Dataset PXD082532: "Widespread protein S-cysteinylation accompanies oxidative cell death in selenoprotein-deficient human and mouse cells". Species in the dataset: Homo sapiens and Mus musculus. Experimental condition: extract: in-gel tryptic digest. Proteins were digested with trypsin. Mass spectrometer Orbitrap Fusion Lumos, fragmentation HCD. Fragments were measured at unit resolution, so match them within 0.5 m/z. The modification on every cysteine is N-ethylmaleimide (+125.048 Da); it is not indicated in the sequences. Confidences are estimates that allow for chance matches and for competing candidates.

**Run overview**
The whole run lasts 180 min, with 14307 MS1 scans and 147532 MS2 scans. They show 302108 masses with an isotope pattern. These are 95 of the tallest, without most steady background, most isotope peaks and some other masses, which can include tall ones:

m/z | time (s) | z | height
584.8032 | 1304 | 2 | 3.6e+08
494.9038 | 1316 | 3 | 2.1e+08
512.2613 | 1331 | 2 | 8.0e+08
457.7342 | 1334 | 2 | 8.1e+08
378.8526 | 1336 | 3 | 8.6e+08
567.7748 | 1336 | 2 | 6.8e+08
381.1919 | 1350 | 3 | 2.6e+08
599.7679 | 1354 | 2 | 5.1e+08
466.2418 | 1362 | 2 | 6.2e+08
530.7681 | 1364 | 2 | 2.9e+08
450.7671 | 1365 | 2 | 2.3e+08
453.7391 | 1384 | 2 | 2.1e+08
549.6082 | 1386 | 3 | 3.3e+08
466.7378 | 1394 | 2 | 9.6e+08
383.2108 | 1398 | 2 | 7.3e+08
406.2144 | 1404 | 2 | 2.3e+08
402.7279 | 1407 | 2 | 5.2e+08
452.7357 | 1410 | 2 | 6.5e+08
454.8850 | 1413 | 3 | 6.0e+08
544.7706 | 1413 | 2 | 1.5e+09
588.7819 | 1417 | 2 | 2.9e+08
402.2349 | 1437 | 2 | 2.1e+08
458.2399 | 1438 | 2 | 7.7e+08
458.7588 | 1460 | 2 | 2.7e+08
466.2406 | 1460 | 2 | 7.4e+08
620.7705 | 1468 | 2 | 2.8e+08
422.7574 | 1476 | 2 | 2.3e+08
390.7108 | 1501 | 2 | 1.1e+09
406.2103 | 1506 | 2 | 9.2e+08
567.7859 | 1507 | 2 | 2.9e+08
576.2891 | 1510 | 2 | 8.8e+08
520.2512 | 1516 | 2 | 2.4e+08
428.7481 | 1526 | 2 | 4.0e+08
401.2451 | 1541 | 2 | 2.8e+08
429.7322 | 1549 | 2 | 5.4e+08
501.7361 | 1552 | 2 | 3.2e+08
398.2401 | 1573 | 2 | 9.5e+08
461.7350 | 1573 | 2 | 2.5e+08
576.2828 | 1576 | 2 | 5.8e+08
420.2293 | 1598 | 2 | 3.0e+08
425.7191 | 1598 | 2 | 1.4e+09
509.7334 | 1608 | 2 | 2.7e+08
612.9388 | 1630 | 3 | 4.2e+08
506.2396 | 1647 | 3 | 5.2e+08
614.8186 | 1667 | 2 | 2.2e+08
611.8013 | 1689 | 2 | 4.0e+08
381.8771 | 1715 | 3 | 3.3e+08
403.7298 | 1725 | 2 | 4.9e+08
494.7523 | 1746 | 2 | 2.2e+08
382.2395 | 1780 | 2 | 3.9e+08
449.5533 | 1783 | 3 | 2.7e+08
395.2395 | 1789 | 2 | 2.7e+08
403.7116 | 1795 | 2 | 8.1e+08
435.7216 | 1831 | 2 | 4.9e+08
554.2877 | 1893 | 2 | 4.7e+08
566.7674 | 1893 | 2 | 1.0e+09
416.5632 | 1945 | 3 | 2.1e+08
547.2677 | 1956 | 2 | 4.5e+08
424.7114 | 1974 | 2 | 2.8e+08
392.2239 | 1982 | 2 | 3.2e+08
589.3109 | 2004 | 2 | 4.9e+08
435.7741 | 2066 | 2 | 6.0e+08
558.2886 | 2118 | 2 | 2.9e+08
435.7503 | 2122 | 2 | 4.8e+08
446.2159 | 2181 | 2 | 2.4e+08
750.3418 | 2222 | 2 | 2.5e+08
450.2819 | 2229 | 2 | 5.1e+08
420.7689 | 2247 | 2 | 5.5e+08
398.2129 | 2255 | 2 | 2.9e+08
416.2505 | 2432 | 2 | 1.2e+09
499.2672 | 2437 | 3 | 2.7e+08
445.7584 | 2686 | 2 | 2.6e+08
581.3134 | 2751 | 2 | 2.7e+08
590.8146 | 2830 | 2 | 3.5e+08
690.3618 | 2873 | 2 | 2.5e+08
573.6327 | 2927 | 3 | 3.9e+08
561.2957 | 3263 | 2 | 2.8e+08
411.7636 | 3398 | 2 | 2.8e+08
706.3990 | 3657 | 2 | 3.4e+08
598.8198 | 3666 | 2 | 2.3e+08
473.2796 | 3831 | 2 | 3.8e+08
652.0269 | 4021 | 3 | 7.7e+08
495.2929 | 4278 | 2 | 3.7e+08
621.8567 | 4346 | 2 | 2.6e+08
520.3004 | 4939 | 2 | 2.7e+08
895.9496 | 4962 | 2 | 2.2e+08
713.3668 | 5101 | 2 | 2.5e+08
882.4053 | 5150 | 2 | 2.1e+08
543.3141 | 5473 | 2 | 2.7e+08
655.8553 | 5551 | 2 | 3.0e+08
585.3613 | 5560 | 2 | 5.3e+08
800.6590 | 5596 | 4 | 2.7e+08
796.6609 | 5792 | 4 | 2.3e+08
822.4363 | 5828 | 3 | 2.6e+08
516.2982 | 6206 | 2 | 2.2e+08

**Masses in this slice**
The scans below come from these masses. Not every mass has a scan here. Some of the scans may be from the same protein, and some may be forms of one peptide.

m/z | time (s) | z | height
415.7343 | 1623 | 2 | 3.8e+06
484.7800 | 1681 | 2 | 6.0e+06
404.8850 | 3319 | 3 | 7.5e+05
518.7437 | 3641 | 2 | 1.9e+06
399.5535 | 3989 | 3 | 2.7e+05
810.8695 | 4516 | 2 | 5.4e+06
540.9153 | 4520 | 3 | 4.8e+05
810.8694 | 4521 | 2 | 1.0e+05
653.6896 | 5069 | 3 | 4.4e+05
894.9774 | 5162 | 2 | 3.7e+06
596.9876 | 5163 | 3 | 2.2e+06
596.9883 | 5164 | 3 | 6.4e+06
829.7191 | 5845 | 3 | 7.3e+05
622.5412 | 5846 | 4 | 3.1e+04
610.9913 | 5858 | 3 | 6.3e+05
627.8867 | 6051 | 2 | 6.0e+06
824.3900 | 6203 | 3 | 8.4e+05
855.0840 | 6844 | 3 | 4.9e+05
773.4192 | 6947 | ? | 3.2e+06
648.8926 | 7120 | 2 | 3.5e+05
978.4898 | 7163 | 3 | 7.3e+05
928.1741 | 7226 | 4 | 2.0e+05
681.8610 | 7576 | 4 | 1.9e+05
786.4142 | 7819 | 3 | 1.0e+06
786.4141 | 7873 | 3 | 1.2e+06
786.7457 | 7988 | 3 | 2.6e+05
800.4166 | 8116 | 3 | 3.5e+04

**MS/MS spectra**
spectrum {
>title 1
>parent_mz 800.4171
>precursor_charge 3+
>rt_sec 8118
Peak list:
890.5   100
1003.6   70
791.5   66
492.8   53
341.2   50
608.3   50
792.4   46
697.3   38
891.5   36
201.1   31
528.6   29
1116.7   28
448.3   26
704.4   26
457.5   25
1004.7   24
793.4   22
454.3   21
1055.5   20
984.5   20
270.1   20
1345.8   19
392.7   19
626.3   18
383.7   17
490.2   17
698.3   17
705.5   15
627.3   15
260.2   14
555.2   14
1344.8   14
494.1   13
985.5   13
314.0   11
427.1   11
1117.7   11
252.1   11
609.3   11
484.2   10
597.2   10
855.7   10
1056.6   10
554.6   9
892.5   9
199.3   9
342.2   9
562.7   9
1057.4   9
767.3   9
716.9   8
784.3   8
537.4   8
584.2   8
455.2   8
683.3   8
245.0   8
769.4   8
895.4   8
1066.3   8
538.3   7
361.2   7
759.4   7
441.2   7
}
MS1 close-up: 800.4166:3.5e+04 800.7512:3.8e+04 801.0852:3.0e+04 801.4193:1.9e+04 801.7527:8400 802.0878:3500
Peak labels: 260.2 [y2], 361.2 [y3], 490.2 [y4], 704.4 [y6], 791.5 [y7], 890.5 [y8], 1003.6 [y9], 1116.7 [y10], 1344.8 [y11], 270.1 [b2], 341.2 [b3], 454.3 [b4], 555.2 [b5], 626.3 [b6], 697.3 [b7], 784.3 [b8], 984.5 [b10], 492.8 [b10^2+], 1055.5 [b11], 528.6 [b11^2+], 252.1 [b2-H2O], 608.3 [b6-H2O], 767.3 [b8-NH3], 895.4 [b9-H2O], 455.2 [b4 M+1], 698.3 [b7 M+1], 705.5 [y6 M+1], 891.5 [y8 M+1], 985.5 [b10 M+1], 1004.7 [y9 M+1], 1056.6 [b11 M+1], 1117.7 [y10 M+1]
Ranking:
  (ac)-INALTAASEAACLIVSVDETIK, strong, 85%
From: T-complex protein 1 subunit eta (CCT7, Q99832, Homo sapiens)

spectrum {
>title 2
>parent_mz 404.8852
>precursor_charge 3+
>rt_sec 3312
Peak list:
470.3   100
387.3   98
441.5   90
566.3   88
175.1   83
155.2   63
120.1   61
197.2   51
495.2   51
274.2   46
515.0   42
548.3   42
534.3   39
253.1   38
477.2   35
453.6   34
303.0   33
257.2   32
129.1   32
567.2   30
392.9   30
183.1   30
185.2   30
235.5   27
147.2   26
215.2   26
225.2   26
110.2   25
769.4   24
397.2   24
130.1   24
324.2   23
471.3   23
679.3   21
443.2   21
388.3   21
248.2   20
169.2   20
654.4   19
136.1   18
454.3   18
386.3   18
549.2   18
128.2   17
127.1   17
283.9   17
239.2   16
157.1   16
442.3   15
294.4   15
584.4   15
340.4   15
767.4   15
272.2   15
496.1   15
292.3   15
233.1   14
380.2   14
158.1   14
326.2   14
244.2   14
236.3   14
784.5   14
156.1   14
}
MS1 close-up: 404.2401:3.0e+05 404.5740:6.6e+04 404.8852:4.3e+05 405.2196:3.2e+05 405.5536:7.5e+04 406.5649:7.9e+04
Peak labels: 175.1 [y1], 274.2 [y2], 387.3 [y3], 534.3 [y4], 380.2 [b3], 495.2 [b4], 248.2 [b4^2+], 566.3 [b5], 679.3 [b6], 340.4 [b6^2+], 470.3 [b8^2+], 157.1 [y1-H2O], 225.2 [b2-H2O], 215.2 [a2], 324.2 [y5^2+ or y8^3+], 110.2 [imm(H)], 388.3 [y3 M+1], 496.1 [b4 M+1], 567.2 [b5 M+1]
Ranking:
  (ac)-SLHDAIM(ox)IVR, strong, 90%
From: T-complex protein 1 subunit eta (CCT7, Q99832, Homo sapiens)

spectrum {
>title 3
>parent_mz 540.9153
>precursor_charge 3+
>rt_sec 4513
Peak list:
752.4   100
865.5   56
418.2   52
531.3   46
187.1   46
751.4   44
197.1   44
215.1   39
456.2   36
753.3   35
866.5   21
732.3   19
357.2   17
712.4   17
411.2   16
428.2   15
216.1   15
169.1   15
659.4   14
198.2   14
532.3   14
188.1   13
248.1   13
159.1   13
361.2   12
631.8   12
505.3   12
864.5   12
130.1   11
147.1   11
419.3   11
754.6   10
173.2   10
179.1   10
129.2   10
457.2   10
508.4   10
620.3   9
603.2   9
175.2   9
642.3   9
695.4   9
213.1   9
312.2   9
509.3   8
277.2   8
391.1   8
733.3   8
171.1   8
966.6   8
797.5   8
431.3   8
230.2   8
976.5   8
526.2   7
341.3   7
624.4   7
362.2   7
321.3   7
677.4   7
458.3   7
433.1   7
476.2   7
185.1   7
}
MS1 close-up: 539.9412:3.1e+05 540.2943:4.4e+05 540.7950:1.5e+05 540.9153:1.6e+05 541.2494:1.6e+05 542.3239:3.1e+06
Peak labels: 175.2 [y1], 361.2 [y3], 418.2 [y4], 531.3 [y5], 659.4 [y6], 357.2 [b2], 456.2 [b3], 603.2 [b4], 732.3 [b5], 431.3 [b6^2+], 642.3 [y6-NH3], 321.3 [y6-H2O^2+], 428.2 [a3], 419.3 [y4 M+1], 457.2 [b3 M+1], 532.3 [y5 M+1], 733.3 [b5 M+1]
Ranking:
  CQVFEETQIGGER, very strong, 99%
From: T-complex protein 1 subunit eta (CCT7, Q99832, Homo sapiens)

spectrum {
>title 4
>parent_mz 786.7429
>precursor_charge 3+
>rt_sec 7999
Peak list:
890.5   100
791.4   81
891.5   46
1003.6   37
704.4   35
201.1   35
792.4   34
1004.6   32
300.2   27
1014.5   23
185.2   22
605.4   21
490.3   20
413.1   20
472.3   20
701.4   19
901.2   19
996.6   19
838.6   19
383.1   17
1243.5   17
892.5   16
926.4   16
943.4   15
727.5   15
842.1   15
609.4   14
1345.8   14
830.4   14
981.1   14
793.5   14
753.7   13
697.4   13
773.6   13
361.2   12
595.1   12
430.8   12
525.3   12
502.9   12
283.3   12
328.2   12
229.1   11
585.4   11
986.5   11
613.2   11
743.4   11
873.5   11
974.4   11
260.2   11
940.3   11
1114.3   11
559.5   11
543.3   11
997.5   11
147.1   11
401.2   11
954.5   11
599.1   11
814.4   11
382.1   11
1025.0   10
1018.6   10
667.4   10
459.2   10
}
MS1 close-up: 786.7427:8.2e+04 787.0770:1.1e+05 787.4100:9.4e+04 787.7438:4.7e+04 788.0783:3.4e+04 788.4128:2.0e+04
Relative to scan 1, the neutral mass is about 41.02 Da lighter. Shared peaks include scan 1's y2, y3, y4, y6, y7, y8 and y9. Moved by the same mass: scan 1's b2 to 229.1, b3 to 300.2, b6 to 585.4, b8 to 743.4, b10 to 943.4.
Peak labels: 147.1 [y1], 260.2 [y2], 361.2 [y3], 490.3 [y4], 605.4 [y5], 704.4 [y6], 791.4 [y7], 890.5 [y8], 1003.6 [y9], 229.1 [b2], 300.2 [b3], 585.4 [b6], 743.4 [b8], 943.4 [b10], 1014.5 [b11], 201.1 [a2], 472.3 [y4-H2O or b10^2+], 792.4 [y7 M+1], 891.5 [y8 M+1]
Ranking:
  IN(deam)ALTAASEAACLIVSVDETIK, very strong, 98%
From: T-complex protein 1 subunit eta (CCT7, Q99832, Homo sapiens)

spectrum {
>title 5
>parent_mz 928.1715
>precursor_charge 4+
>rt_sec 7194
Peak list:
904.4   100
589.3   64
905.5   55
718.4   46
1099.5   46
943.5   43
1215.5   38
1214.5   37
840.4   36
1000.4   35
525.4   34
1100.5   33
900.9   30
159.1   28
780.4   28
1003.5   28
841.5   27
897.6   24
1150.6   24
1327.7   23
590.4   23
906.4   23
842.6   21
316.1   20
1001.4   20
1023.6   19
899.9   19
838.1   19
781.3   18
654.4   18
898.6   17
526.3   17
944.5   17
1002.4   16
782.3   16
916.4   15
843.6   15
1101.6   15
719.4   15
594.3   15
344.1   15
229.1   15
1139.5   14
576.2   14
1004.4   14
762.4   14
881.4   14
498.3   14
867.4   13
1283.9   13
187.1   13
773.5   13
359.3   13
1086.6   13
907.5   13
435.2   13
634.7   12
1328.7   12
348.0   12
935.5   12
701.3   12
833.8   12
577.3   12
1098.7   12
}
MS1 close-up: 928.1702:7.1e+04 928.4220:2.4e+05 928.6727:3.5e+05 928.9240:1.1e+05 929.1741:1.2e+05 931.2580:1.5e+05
Peak labels: 589.3 [y5], 718.4 [y6], 904.4 [y7], 1003.5 [y8], 1150.6 [y9], 594.3 [b6], 780.4 [b7], 943.5 [b8], 1000.4 [b9], 1099.5 [b10], 1214.5 [b11], 1327.7 [b12], 762.4 [b7-H2O], 159.1 [imm(W)], 590.4 [y5 M+1], 719.4 [y6 M+1], 905.5 [y7 M+1], 944.5 [b8 M+1], 1001.4 [b9 M+1], 1004.4 [y8 M+1], 1100.5 [b10 M+1], 1328.7 [b12 M+1]
Ranking:
  (ac)-HAQGGTWYGVDINNEDIADNFEAFVWEPAM(ox)VR, very weak, 35%
From: T-complex protein 1 subunit eta (CCT7, Q99832, Homo sapiens), if the peptide is right

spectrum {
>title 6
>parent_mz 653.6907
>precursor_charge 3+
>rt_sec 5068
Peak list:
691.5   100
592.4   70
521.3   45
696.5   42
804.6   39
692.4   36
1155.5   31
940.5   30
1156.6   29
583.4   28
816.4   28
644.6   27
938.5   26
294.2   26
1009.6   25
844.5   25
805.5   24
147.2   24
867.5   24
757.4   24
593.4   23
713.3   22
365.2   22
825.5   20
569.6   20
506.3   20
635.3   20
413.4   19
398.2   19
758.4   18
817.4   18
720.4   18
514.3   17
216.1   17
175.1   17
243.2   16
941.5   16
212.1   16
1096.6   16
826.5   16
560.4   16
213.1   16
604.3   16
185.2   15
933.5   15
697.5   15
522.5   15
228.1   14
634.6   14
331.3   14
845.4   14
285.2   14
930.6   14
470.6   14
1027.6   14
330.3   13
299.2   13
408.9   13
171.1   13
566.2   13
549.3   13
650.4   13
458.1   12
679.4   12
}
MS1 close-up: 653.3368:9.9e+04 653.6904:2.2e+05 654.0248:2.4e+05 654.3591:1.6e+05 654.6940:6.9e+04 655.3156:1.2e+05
Peak labels: 147.2 [y1], 294.2 [y2], 365.2 [y3], 521.3 [y5], 592.4 [y6], 691.5 [y7], 804.6 [y8], 171.1 [b1], 398.2 [b3], 228.1 [b4^2+], 583.4 [b6], 696.5 [b7], 825.5 [b8], 413.4 [b8^2+], 940.5 [b9], 1027.6 [b10], 514.3 [b10^2+], 1155.5 [b11], 679.4 [b7-NH3], 1009.6 [b10-H2O], 522.5 [y5 M+1], 593.4 [y6 M+1], 692.4 [y7 M+1], 697.5 [b7 M+1], 805.5 [y8 M+1], 941.5 [b9 M+1]
Ranking:
  (ac)-KVQGGALEDSQLVAGVAFK, moderate, 80%
From: T-complex protein 1 subunit eta (CCT7, Q99832, Homo sapiens), if the peptide is right

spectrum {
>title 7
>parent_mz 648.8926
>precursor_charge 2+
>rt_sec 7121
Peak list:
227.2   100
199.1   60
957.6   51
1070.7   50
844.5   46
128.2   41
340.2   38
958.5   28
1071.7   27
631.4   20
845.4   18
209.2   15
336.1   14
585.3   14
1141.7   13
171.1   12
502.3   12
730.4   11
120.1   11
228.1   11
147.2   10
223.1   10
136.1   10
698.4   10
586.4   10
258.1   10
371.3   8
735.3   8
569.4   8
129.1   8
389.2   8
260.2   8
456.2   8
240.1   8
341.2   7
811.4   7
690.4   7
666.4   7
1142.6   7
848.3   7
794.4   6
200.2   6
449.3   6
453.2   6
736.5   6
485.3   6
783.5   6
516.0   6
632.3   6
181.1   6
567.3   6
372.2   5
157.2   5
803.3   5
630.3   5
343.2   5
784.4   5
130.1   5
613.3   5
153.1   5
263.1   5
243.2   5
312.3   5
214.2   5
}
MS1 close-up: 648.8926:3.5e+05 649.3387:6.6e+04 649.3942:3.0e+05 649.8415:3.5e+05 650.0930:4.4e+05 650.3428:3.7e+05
Peak labels: 147.2 [y1], 260.2 [y2], 389.2 [y3], 502.3 [y4], 631.4 [y5], 730.4 [y6], 844.5 [y7], 957.6 [y8], 1070.7 [y9], 1141.7 [y10], 227.2 [b2], 340.2 [b3], 453.2 [b4], 567.3 [b5], 666.4 [b6], 243.2 [y2-NH3], 371.3 [y3-H2O], 485.3 [y4-NH3], 613.3 [y5-H2O], 209.2 [b2-H2O], 128.2 [a1], 199.1 [a2], 312.3 [a3], 632.3 [y5 M+1], 845.4 [y7 M+1], 958.5 [y8 M+1], 1071.7 [y9 M+1], 1142.6 [y10 M+1]
Ranking:
  (ac)-IALLNVELELK, strong, 85%
From: T-complex protein 1 subunit eta (CCT7, Q99832, Homo sapiens)

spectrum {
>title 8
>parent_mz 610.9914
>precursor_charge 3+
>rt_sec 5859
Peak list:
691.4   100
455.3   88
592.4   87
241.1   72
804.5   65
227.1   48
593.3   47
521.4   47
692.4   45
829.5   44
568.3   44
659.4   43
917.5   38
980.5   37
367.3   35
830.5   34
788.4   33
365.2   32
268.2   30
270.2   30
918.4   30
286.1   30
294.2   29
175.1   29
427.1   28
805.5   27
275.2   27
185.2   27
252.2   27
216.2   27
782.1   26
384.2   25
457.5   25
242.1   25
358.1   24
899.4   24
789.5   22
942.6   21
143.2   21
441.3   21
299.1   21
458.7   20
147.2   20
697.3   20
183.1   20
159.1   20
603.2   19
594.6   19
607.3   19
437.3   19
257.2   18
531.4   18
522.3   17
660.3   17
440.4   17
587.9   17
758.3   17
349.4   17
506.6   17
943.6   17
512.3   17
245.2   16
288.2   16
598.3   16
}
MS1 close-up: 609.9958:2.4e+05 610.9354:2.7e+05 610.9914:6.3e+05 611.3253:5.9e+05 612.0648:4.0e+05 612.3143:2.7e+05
Peak labels: 147.2 [y1], 294.2 [y2], 365.2 [y3], 183.1 [y3^2+], 521.4 [y5], 592.4 [y6], 691.4 [y7], 804.5 [y8], 270.2 [b2], 384.2 [b4], 455.3 [b5], 568.3 [b6], 697.3 [b7], 899.4 [b9], 252.2 [b2-H2O], 441.3 [b9-H2O^2+], 299.1 [a3], 522.3 [y5 M+1], 692.4 [y7 M+1], 805.5 [y8 M+1]
Ranking:
  (ac)-VQGGALEDSQLVAGVAFK, strong, 90%
From: T-complex protein 1 subunit eta (CCT7, Q99832, Homo sapiens)

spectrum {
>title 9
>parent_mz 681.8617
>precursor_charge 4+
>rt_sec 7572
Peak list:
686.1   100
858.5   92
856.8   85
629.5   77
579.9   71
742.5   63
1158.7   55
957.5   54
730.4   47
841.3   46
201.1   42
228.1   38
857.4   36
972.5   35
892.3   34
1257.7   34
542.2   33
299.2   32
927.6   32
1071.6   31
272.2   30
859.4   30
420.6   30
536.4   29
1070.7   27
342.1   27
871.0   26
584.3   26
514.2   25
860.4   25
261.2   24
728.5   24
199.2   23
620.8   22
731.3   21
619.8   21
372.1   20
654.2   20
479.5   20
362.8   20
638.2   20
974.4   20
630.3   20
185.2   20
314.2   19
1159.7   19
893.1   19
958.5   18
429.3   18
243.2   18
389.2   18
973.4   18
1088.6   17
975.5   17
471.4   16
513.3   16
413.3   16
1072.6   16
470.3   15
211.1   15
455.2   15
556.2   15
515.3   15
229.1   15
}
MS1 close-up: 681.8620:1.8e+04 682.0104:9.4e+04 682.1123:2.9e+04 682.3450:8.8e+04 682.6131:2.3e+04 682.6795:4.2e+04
Peak labels: 272.2 [y2], 514.2 [y4], 314.2 [y5^2+], 728.5 [y6], 857.4 [y7], 429.3 [y7^2+], 972.5 [y8], 1071.6 [y9], 536.4 [y9^2+], 1158.7 [y10], 579.9 [y10^2+], 1257.7 [y11], 629.5 [y11^2+], 686.1 [y12^2+], 856.8 [y14^2+], 892.3 [y15^2+], 927.6 [y16^2+], 228.1 [b2], 299.2 [b3], 513.3 [b5], 584.3 [b6], 211.1 [b2-NH3], 742.5 [b8 or y13^2+], 973.4 [y8 M+1], 1072.6 [y9 M+1], 1159.7 [y10 M+1]
Ranking:
  INALTAASEAACLIVSVDETIKNPR, very strong, 99%
From: T-complex protein 1 subunit eta (CCT7, Q99832, Homo sapiens)

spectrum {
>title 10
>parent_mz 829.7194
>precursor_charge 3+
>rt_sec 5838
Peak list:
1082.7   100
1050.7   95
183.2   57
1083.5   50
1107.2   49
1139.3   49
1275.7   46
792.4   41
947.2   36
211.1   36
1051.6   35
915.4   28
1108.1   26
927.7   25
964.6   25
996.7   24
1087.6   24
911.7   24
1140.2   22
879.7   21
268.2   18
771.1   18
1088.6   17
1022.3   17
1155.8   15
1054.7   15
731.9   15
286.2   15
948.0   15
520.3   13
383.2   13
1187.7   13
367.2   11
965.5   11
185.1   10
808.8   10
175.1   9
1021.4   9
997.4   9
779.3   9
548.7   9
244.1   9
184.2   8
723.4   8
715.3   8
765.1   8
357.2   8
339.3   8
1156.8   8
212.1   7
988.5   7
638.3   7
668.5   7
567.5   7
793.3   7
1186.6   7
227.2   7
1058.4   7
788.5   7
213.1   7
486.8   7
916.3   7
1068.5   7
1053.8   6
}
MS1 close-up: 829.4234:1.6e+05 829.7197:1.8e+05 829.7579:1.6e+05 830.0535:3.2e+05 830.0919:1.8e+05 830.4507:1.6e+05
Peak labels: 175.1 [y1], 548.7 [y8^2+], 715.3 [y11^2+], 911.7 [y14^2+], 947.2 [y15^2+], 996.7 [y16^2+], 1053.8 [y17^2+], 1082.7 [y18^2+], 1139.3 [y19^2+], 1187.7 [y20^2+], 792.4 [y20^3+], 211.1 [b2], 1058.4 [b10], 286.2 [y3-NH3], 183.2 [a2], 567.5 [a6], 638.3 [a7]
Ranking:
  LPIGDVATQYFADRDM(ox)FCAGR, very strong, 99%
From: T-complex protein 1 subunit eta (CCT7, Q99832, Homo sapiens)

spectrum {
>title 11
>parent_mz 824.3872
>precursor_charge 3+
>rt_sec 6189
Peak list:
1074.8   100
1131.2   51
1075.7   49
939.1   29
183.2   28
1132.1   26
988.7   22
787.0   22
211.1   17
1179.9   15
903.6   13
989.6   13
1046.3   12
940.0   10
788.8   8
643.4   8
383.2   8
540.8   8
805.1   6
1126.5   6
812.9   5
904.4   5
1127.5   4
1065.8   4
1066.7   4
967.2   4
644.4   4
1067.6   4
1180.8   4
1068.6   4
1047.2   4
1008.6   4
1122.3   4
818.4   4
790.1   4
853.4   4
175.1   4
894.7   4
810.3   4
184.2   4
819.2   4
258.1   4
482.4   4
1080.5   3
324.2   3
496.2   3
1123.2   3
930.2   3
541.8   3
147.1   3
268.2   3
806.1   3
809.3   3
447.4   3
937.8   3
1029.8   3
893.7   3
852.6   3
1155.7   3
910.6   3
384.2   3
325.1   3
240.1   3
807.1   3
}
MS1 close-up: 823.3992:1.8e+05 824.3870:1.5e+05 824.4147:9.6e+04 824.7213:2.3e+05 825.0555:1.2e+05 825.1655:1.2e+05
Compared with scan 10, this peptide measures about 16.00 Da lighter. Shared peaks include that scan's b2 and y1. Shifted by that mass, divided by the ion's charge: scan 10's y14^2+ to 903.6, y15^2+ to 939.1, y16^2+ to 988.7, y17^2+ to 1046.3, y18^2+ to 1074.8.
Peak labels: 175.1 [y1], 809.3 [y6], 1080.5 [y8], 903.6 [y14^2+], 939.1 [y15^2+], 988.7 [y16^2+], 1046.3 [y17^2+], 1074.8 [y18^2+], 1131.2 [y19^2+], 1179.9 [y20^2+], 787.0 [y20^3+], 211.1 [b2], 324.2 [b3], 496.2 [b5], 183.2 [a2]
Ranking:
  LPIGDVATQYFADRDMFCAGR, very strong, 99%
From: T-complex protein 1 subunit eta (CCT7, Q99832, Homo sapiens)

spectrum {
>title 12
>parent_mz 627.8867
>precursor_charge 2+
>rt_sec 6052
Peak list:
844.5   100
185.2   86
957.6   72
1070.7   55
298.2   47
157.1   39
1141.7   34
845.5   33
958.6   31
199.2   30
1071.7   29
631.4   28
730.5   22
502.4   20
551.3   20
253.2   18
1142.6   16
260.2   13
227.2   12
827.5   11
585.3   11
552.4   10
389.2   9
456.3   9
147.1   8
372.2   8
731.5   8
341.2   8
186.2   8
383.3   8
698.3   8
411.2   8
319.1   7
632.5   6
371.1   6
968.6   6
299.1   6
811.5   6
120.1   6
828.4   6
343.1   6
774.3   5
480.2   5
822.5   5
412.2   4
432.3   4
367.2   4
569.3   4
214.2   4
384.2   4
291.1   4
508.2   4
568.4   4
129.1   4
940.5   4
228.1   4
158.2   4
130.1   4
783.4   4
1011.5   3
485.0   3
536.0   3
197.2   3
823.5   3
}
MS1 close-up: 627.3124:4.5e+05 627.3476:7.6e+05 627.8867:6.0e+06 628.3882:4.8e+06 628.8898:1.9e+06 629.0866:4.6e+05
Relative to scan 7, this peptide measures about 42.01 Da lighter. Recurring here: scan 7's y3, y4, y5, y6, y7, y8, y9 and y10. Shifted by that mass: that scan's b2 to 185.2, b3 to 298.2, b4 to 411.2.
Peak labels: 147.1 [y1], 260.2 [y2], 389.2 [y3], 502.4 [y4], 631.4 [y5], 730.5 [y6], 844.5 [y7], 957.6 [y8], 1070.7 [y9], 536.0 [y9^2+], 1141.7 [y10], 185.2 [b2], 298.2 [b3], 411.2 [b4], 129.1 [y1-H2O], 372.2 [y3-NH3], 827.5 [y7-NH3], 940.5 [y8-NH3], 157.1 [a2], 383.3 [a4], 632.5 [y5 M+1], 731.5 [y6 M+1], 828.4 [y7-NH3 M+1], 845.5 [y7 M+1], 958.6 [y8 M+1], 1071.7 [y9 M+1], 1142.6 [y10 M+1]
Ranking:
  IALLNVELELK, very strong, 99%
From: T-complex protein 1 subunit eta (CCT7, Q99832, Homo sapiens)

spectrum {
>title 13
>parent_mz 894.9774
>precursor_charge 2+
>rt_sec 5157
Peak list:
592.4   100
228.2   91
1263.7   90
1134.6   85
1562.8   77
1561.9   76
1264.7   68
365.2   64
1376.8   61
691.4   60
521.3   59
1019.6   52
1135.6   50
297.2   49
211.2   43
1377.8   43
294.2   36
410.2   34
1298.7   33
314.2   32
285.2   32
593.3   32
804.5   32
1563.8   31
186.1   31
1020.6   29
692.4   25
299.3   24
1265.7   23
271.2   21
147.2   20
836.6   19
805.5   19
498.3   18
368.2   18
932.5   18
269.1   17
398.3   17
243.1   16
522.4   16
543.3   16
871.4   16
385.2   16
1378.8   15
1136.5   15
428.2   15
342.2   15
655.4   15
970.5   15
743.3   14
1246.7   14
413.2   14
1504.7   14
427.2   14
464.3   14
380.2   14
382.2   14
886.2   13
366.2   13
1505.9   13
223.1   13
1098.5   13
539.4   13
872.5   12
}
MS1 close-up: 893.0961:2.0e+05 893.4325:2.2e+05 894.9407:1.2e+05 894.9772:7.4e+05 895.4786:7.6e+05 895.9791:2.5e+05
Against scan 8, the neutral mass is about 42.01 Da lighter. The peaks in common include scan 8's y1, y2, y3, y5, y6, y7 and y8. Shifted by that mass: that scan's b2 to 228.2, b4 to 342.2, b5 to 413.2, b7 to 655.4.
Peak labels: 147.2 [y1], 294.2 [y2], 365.2 [y3], 464.3 [y4], 521.3 [y5], 592.4 [y6], 691.4 [y7], 804.5 [y8], 932.5 [y9], 1019.6 [y10], 1134.6 [y11], 1263.7 [y12], 1376.8 [y13], 1504.7 [y15], 1561.9 [y16], 228.2 [b2], 285.2 [b3], 342.2 [b4], 413.2 [b5], 655.4 [b7], 1098.5 [b11], 1246.7 [y12-NH3], 836.6 [y17-H2O^2+], 211.2 [b2-NH3], 385.2 [a5], 498.3 [a6], 886.2 [prec-H2O^2+], 366.2 [y3 M+1], 522.4 [y5 M+1], 593.3 [y6 M+1], 692.4 [y7 M+1], 805.5 [y8 M+1], 1020.6 [y10 M+1], 1135.6 [y11 M+1], 1264.7 [y12 M+1], 1377.8 [y13 M+1], 1505.9 [y15 M+1], 1562.8 [y16 M+1]
Ranking:
  VQGGALEDSQLVAGVAFK, very strong, 99%
From: T-complex protein 1 subunit eta (CCT7, Q99832, Homo sapiens)

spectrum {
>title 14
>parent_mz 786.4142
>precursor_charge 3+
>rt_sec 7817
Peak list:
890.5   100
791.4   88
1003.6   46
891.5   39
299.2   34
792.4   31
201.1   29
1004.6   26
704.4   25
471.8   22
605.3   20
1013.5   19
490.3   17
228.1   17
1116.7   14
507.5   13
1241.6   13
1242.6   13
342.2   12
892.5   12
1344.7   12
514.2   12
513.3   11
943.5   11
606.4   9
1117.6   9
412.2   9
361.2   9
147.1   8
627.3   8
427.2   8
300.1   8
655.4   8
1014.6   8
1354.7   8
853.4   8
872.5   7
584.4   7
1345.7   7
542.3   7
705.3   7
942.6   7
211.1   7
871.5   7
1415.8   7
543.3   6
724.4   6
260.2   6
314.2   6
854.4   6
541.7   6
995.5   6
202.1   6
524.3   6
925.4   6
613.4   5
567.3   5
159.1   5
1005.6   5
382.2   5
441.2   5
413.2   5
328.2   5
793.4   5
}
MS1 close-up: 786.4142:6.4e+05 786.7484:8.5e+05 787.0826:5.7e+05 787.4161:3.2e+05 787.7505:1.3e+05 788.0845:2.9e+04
Against scan 4, this peptide measures about 0.99 Da lighter. Shared peaks include that scan's y2, y3, y4, y5, y6, y7, y8 and y9.
Peak labels: 147.1 [y1], 260.2 [y2], 361.2 [y3], 490.3 [y4], 605.3 [y5], 704.4 [y6], 791.4 [y7], 890.5 [y8], 1003.6 [y9], 1116.7 [y10], 1344.7 [y11], 1415.8 [y12], 228.1 [b2], 299.2 [b3], 412.2 [b4], 513.3 [b5], 584.4 [b6], 655.4 [b7], 328.2 [b7^2+], 871.5 [b9], 942.6 [b10], 471.8 [b10^2+], 1013.5 [b11], 507.5 [b11^2+], 1241.6 [b12], 1354.7 [b13], 872.5 [y8-H2O], 211.1 [b2-NH3], 567.3 [b6-NH3], 724.4 [b8-H2O], 853.4 [b9-H2O], 995.5 [b11-H2O], 627.3 [a7], 606.4 [y5 M+1], 705.3 [y6 M+1], 792.4 [y7 M+1], 891.5 [y8 M+1], 1004.6 [y9 M+1], 1014.6 [b11 M+1], 1117.6 [y10 M+1], 1345.7 [y11 M+1]
Ranking:
  INALTAASEAACLIVSVDETIK, very strong, 99%
From: T-complex protein 1 subunit eta (CCT7, Q99832, Homo sapiens)

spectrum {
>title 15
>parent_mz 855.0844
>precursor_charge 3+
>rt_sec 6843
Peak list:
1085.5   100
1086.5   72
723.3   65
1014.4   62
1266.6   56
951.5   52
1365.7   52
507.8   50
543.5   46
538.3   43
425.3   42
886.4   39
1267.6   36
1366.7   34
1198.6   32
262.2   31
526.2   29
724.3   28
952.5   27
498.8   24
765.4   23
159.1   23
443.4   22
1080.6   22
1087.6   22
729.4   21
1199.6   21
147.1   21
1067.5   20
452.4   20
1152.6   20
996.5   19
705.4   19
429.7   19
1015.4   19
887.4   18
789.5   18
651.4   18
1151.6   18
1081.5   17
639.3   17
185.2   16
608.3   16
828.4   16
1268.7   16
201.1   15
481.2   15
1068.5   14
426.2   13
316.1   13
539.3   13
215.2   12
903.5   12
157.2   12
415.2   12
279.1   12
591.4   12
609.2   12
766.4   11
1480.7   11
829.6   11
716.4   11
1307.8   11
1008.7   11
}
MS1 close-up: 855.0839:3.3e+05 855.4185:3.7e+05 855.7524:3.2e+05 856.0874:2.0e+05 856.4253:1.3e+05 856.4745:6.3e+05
Peak labels: 147.1 [y1], 262.2 [y2], 425.3 [y3], 538.3 [y4], 651.4 [y5], 765.4 [y6], 951.5 [y7], 1080.6 [y8], 1151.6 [y9], 1266.6 [y10], 1365.7 [y11], 279.1 [b2], 608.3 [b5], 723.3 [b6], 886.4 [b7], 1014.4 [b8], 507.8 [b8^2+], 1085.5 [b9], 543.5 [b9^2+], 1198.6 [b10], 705.4 [b6-H2O], 996.5 [b8-H2O], 1067.5 [b9-H2O], 159.1 [imm(W)], 426.2 [y3 M+1], 539.3 [y4 M+1], 724.3 [b6 M+1], 766.4 [y6 M+1], 887.4 [b7 M+1], 952.5 [y7 M+1], 1015.4 [b8 M+1], 1081.5 [y8 M+1], 1086.5 [b9 M+1], 1199.6 [b10 M+1], 1267.6 [y10 M+1], 1366.7 [y11 M+1]
Ranking:
  (ac)-VHTVEDYQAIVDAEWNILYDK, moderate, 75%
From: T-complex protein 1 subunit eta (CCT7, Q99832, Homo sapiens), if the peptide is right

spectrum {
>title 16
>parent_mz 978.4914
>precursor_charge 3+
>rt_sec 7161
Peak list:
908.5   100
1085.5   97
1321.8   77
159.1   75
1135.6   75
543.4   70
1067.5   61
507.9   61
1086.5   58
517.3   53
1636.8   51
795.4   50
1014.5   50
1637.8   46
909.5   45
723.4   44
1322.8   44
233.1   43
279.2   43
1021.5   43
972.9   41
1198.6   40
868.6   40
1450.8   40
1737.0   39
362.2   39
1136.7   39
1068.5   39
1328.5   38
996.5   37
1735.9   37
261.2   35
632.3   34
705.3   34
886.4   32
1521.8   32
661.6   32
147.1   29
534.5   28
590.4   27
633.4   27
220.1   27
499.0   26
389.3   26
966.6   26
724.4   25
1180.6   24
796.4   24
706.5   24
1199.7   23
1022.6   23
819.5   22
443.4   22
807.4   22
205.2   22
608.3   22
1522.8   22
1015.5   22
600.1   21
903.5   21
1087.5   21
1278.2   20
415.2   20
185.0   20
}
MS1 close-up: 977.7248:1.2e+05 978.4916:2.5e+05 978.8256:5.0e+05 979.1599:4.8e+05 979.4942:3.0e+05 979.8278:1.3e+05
Peak labels: 147.1 [y1], 389.3 [y3], 517.3 [y4], 632.3 [y5], 795.4 [y6], 908.5 [y7], 1021.5 [y8], 1135.6 [y9], 1321.8 [y10], 661.6 [y10^2+], 1450.8 [y11], 1521.8 [y12], 1636.8 [y13], 1735.9 [y14], 868.6 [y14^2+], 1328.5 [y22^2+], 279.2 [b2], 608.3 [b5], 723.4 [b6], 886.4 [b7], 1014.5 [b8], 1085.5 [b9], 543.4 [b9^2+], 1198.6 [b10], 600.1 [b10^2+], 807.4 [b14^2+], 261.2 [b2-H2O], 590.4 [b5-H2O], 705.3 [b6-H2O], 996.5 [b8-H2O], 1067.5 [b9-H2O], 534.5 [b9-H2O^2+], 1180.6 [b10-H2O], 362.2 [b6^2+ or b3-H2O], 507.9 [b8^2+ or y12^3+], 159.1 [imm(W)], 724.4 [b6 M+1], 796.4 [y6 M+1], 909.5 [y7 M+1], 1015.5 [b8 M+1], 1022.6 [y8 M+1], 1068.5 [b9-H2O M+1], 1086.5 [b9 M+1], 1136.7 [y9 M+1], 1199.7 [b10 M+1], 1322.8 [y10 M+1], 1522.8 [y12 M+1], 1637.8 [y13 M+1], 1737.0 [y14 M+1]
Ranking:
  (ac)-VHTVEDYQAIVDAEWNILYDKLEK, moderate, 70%
From: T-complex protein 1 subunit eta (CCT7, Q99832, Homo sapiens), if the peptide is right

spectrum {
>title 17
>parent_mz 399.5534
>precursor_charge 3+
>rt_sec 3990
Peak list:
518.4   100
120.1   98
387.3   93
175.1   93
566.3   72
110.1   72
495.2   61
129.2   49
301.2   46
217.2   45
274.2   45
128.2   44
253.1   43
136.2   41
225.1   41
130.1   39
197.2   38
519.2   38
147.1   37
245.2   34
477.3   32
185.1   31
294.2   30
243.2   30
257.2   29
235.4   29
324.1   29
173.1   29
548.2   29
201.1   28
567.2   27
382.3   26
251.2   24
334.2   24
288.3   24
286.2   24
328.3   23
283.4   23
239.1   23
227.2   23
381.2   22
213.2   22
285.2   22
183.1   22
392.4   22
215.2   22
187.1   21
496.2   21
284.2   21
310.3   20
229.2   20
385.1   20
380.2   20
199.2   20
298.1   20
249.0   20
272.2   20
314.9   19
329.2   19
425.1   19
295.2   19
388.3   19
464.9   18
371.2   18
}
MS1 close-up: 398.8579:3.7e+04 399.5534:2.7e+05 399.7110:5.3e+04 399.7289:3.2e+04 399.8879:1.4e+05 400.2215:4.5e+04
Relative to scan 2, the neutral mass is about 16.00 Da lighter. The peaks in common include scan 2's b3, b4, b5, y1, y2 and y3. Shifted by that mass: scan 2's y4 to 518.4.
Peak labels: 175.1 [y1], 274.2 [y2], 387.3 [y3], 518.4 [y4], 243.2 [b2], 380.2 [b3], 495.2 [b4], 566.3 [b5], 257.2 [y2-NH3], 225.1 [b2-H2O], 110.1 [imm(H)], 388.3 [y3 M+1], 496.2 [b4 M+1], 519.2 [y4 M+1], 567.2 [b5 M+1]
Ranking:
  (ac)-SLHDAIMIVR, strong, 85%
From: T-complex protein 1 subunit eta (CCT7, Q99832, Homo sapiens)

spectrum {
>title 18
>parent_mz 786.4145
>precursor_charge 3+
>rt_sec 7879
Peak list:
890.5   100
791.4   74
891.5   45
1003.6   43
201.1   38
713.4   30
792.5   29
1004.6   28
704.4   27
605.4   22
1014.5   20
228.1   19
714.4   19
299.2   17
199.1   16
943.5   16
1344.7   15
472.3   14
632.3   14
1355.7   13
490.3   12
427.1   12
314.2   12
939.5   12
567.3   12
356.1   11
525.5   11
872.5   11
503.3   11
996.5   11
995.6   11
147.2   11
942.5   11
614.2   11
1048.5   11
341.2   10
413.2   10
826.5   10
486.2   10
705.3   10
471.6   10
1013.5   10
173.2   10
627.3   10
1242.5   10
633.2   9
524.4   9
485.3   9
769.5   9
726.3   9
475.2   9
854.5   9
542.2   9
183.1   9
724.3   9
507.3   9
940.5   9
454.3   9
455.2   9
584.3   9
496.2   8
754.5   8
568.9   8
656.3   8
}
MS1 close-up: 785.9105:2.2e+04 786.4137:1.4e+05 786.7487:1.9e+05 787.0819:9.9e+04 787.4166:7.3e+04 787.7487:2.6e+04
Same precursor as scan 14. The peaks in common include that scan's y1, y4, y5, y6, y7, y8, y9 and y11.
Peak labels: 147.2 [y1], 490.3 [y4], 605.4 [y5], 704.4 [y6], 791.4 [y7], 890.5 [y8], 1003.6 [y9], 1344.7 [y11], 228.1 [b2], 299.2 [b3], 584.3 [b6], 942.5 [b10], 1013.5 [b11], 507.3 [b11^2+], 472.3 [y4-H2O], 872.5 [y8-H2O], 496.2 [b5-NH3], 567.3 [b6-NH3], 724.3 [b8-H2O], 995.6 [b11-H2O], 485.3 [a5], 705.3 [y6 M+1], 792.5 [y7 M+1], 891.5 [y8 M+1], 1004.6 [y9 M+1]
Ranking:
  INALTAASEAACLIVSVDETIK, very strong, 99%
From: T-complex protein 1 subunit eta (CCT7, Q99832, Homo sapiens)

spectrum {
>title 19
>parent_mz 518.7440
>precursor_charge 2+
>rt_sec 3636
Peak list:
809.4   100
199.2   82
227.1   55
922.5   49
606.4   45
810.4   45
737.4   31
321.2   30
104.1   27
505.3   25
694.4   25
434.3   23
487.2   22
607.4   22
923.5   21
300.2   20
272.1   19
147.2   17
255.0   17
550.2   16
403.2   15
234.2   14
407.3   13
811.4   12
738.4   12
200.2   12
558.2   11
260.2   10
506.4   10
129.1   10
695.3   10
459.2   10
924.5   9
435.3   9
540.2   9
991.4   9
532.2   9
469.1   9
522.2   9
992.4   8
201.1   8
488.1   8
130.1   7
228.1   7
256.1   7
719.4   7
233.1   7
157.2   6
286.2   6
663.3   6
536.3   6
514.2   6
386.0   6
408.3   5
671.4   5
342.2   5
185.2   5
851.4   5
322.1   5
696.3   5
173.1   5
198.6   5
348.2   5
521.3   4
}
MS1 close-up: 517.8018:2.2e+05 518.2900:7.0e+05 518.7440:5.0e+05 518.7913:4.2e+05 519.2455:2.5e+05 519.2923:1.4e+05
Peak labels: 147.2 [y1], 234.2 [y2], 321.2 [y3], 434.3 [y4], 505.3 [y5], 606.4 [y6], 737.4 [y7], 300.2 [b2], 532.2 [b4], 129.1 [y1-H2O], 719.4 [y7-H2O], 514.2 [b4-H2O], 272.1 [a2], 403.2 [a3], 104.1 [imm(M)], 435.3 [y4 M+1], 506.4 [y5 M+1], 607.4 [y6 M+1], 738.4 [y7 M+1]
Ranking:
  CAMTALSSK, very strong, 99%
From: T-complex protein 1 subunit eta (CCT7, Q99832, Homo sapiens)

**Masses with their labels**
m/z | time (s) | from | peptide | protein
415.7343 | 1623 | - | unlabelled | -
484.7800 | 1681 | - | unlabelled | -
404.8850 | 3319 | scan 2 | (ac)-SLHDAIM(ox)IVR | CCT7
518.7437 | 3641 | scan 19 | CAMTALSSK | CCT7
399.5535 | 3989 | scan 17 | (ac)-SLHDAIMIVR | CCT7
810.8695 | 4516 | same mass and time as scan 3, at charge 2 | CQVFEETQIGGER | CCT7
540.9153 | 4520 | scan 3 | CQVFEETQIGGER | CCT7
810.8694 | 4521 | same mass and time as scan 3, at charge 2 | CQVFEETQIGGER | CCT7
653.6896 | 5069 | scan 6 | (ac)-KVQGGALEDSQLVAGVAFK (uncertain) | CCT7, if the peptide is right
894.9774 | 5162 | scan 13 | VQGGALEDSQLVAGVAFK | CCT7
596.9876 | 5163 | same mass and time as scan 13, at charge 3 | VQGGALEDSQLVAGVAFK | CCT7
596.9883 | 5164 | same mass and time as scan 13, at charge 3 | VQGGALEDSQLVAGVAFK | CCT7
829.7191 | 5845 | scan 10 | LPIGDVATQYFADRDM(ox)FCAGR | CCT7
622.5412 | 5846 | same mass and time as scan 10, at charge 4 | LPIGDVATQYFADRDM(ox)FCAGR | CCT7
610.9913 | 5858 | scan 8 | (ac)-VQGGALEDSQLVAGVAFK | CCT7
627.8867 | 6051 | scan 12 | IALLNVELELK | CCT7
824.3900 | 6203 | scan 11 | LPIGDVATQYFADRDMFCAGR | CCT7
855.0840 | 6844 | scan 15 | (ac)-VHTVEDYQAIVDAEWNILYDK (uncertain) | CCT7, if the peptide is right
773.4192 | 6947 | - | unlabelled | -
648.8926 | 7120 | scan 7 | (ac)-IALLNVELELK | CCT7
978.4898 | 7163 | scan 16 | (ac)-VHTVEDYQAIVDAEWNILYDKLEK (uncertain) | CCT7, if the peptide is right
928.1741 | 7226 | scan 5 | (ac)-HAQGGTWYGVDINNEDIADNFEAFVWEPAM(ox)VR (only a guess) | CCT7, if the peptide is right
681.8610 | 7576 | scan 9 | INALTAASEAACLIVSVDETIKNPR | CCT7
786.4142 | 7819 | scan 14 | INALTAASEAACLIVSVDETIK | CCT7
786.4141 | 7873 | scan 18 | INALTAASEAACLIVSVDETIK | CCT7
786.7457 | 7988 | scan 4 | IN(deam)ALTAASEAACLIVSVDETIK | CCT7
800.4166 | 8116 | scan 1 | (ac)-INALTAASEAACLIVSVDETIK | CCT7

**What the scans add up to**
- Scans 1, 2, 3, 4, 7, 8, 9, 10, 11, 12, 13, 14, 17, 18 and 19: 8 peptides of T-complex protein 1 subunit eta (CCT7, Q99832, Homo sapiens). These scans cover residues 158-166, 200-217, 237-247, 293-313, 345-357, 388-397 and 500-524 of its 543 residues. Scans 5, 6, 15 and 16 may belong here too.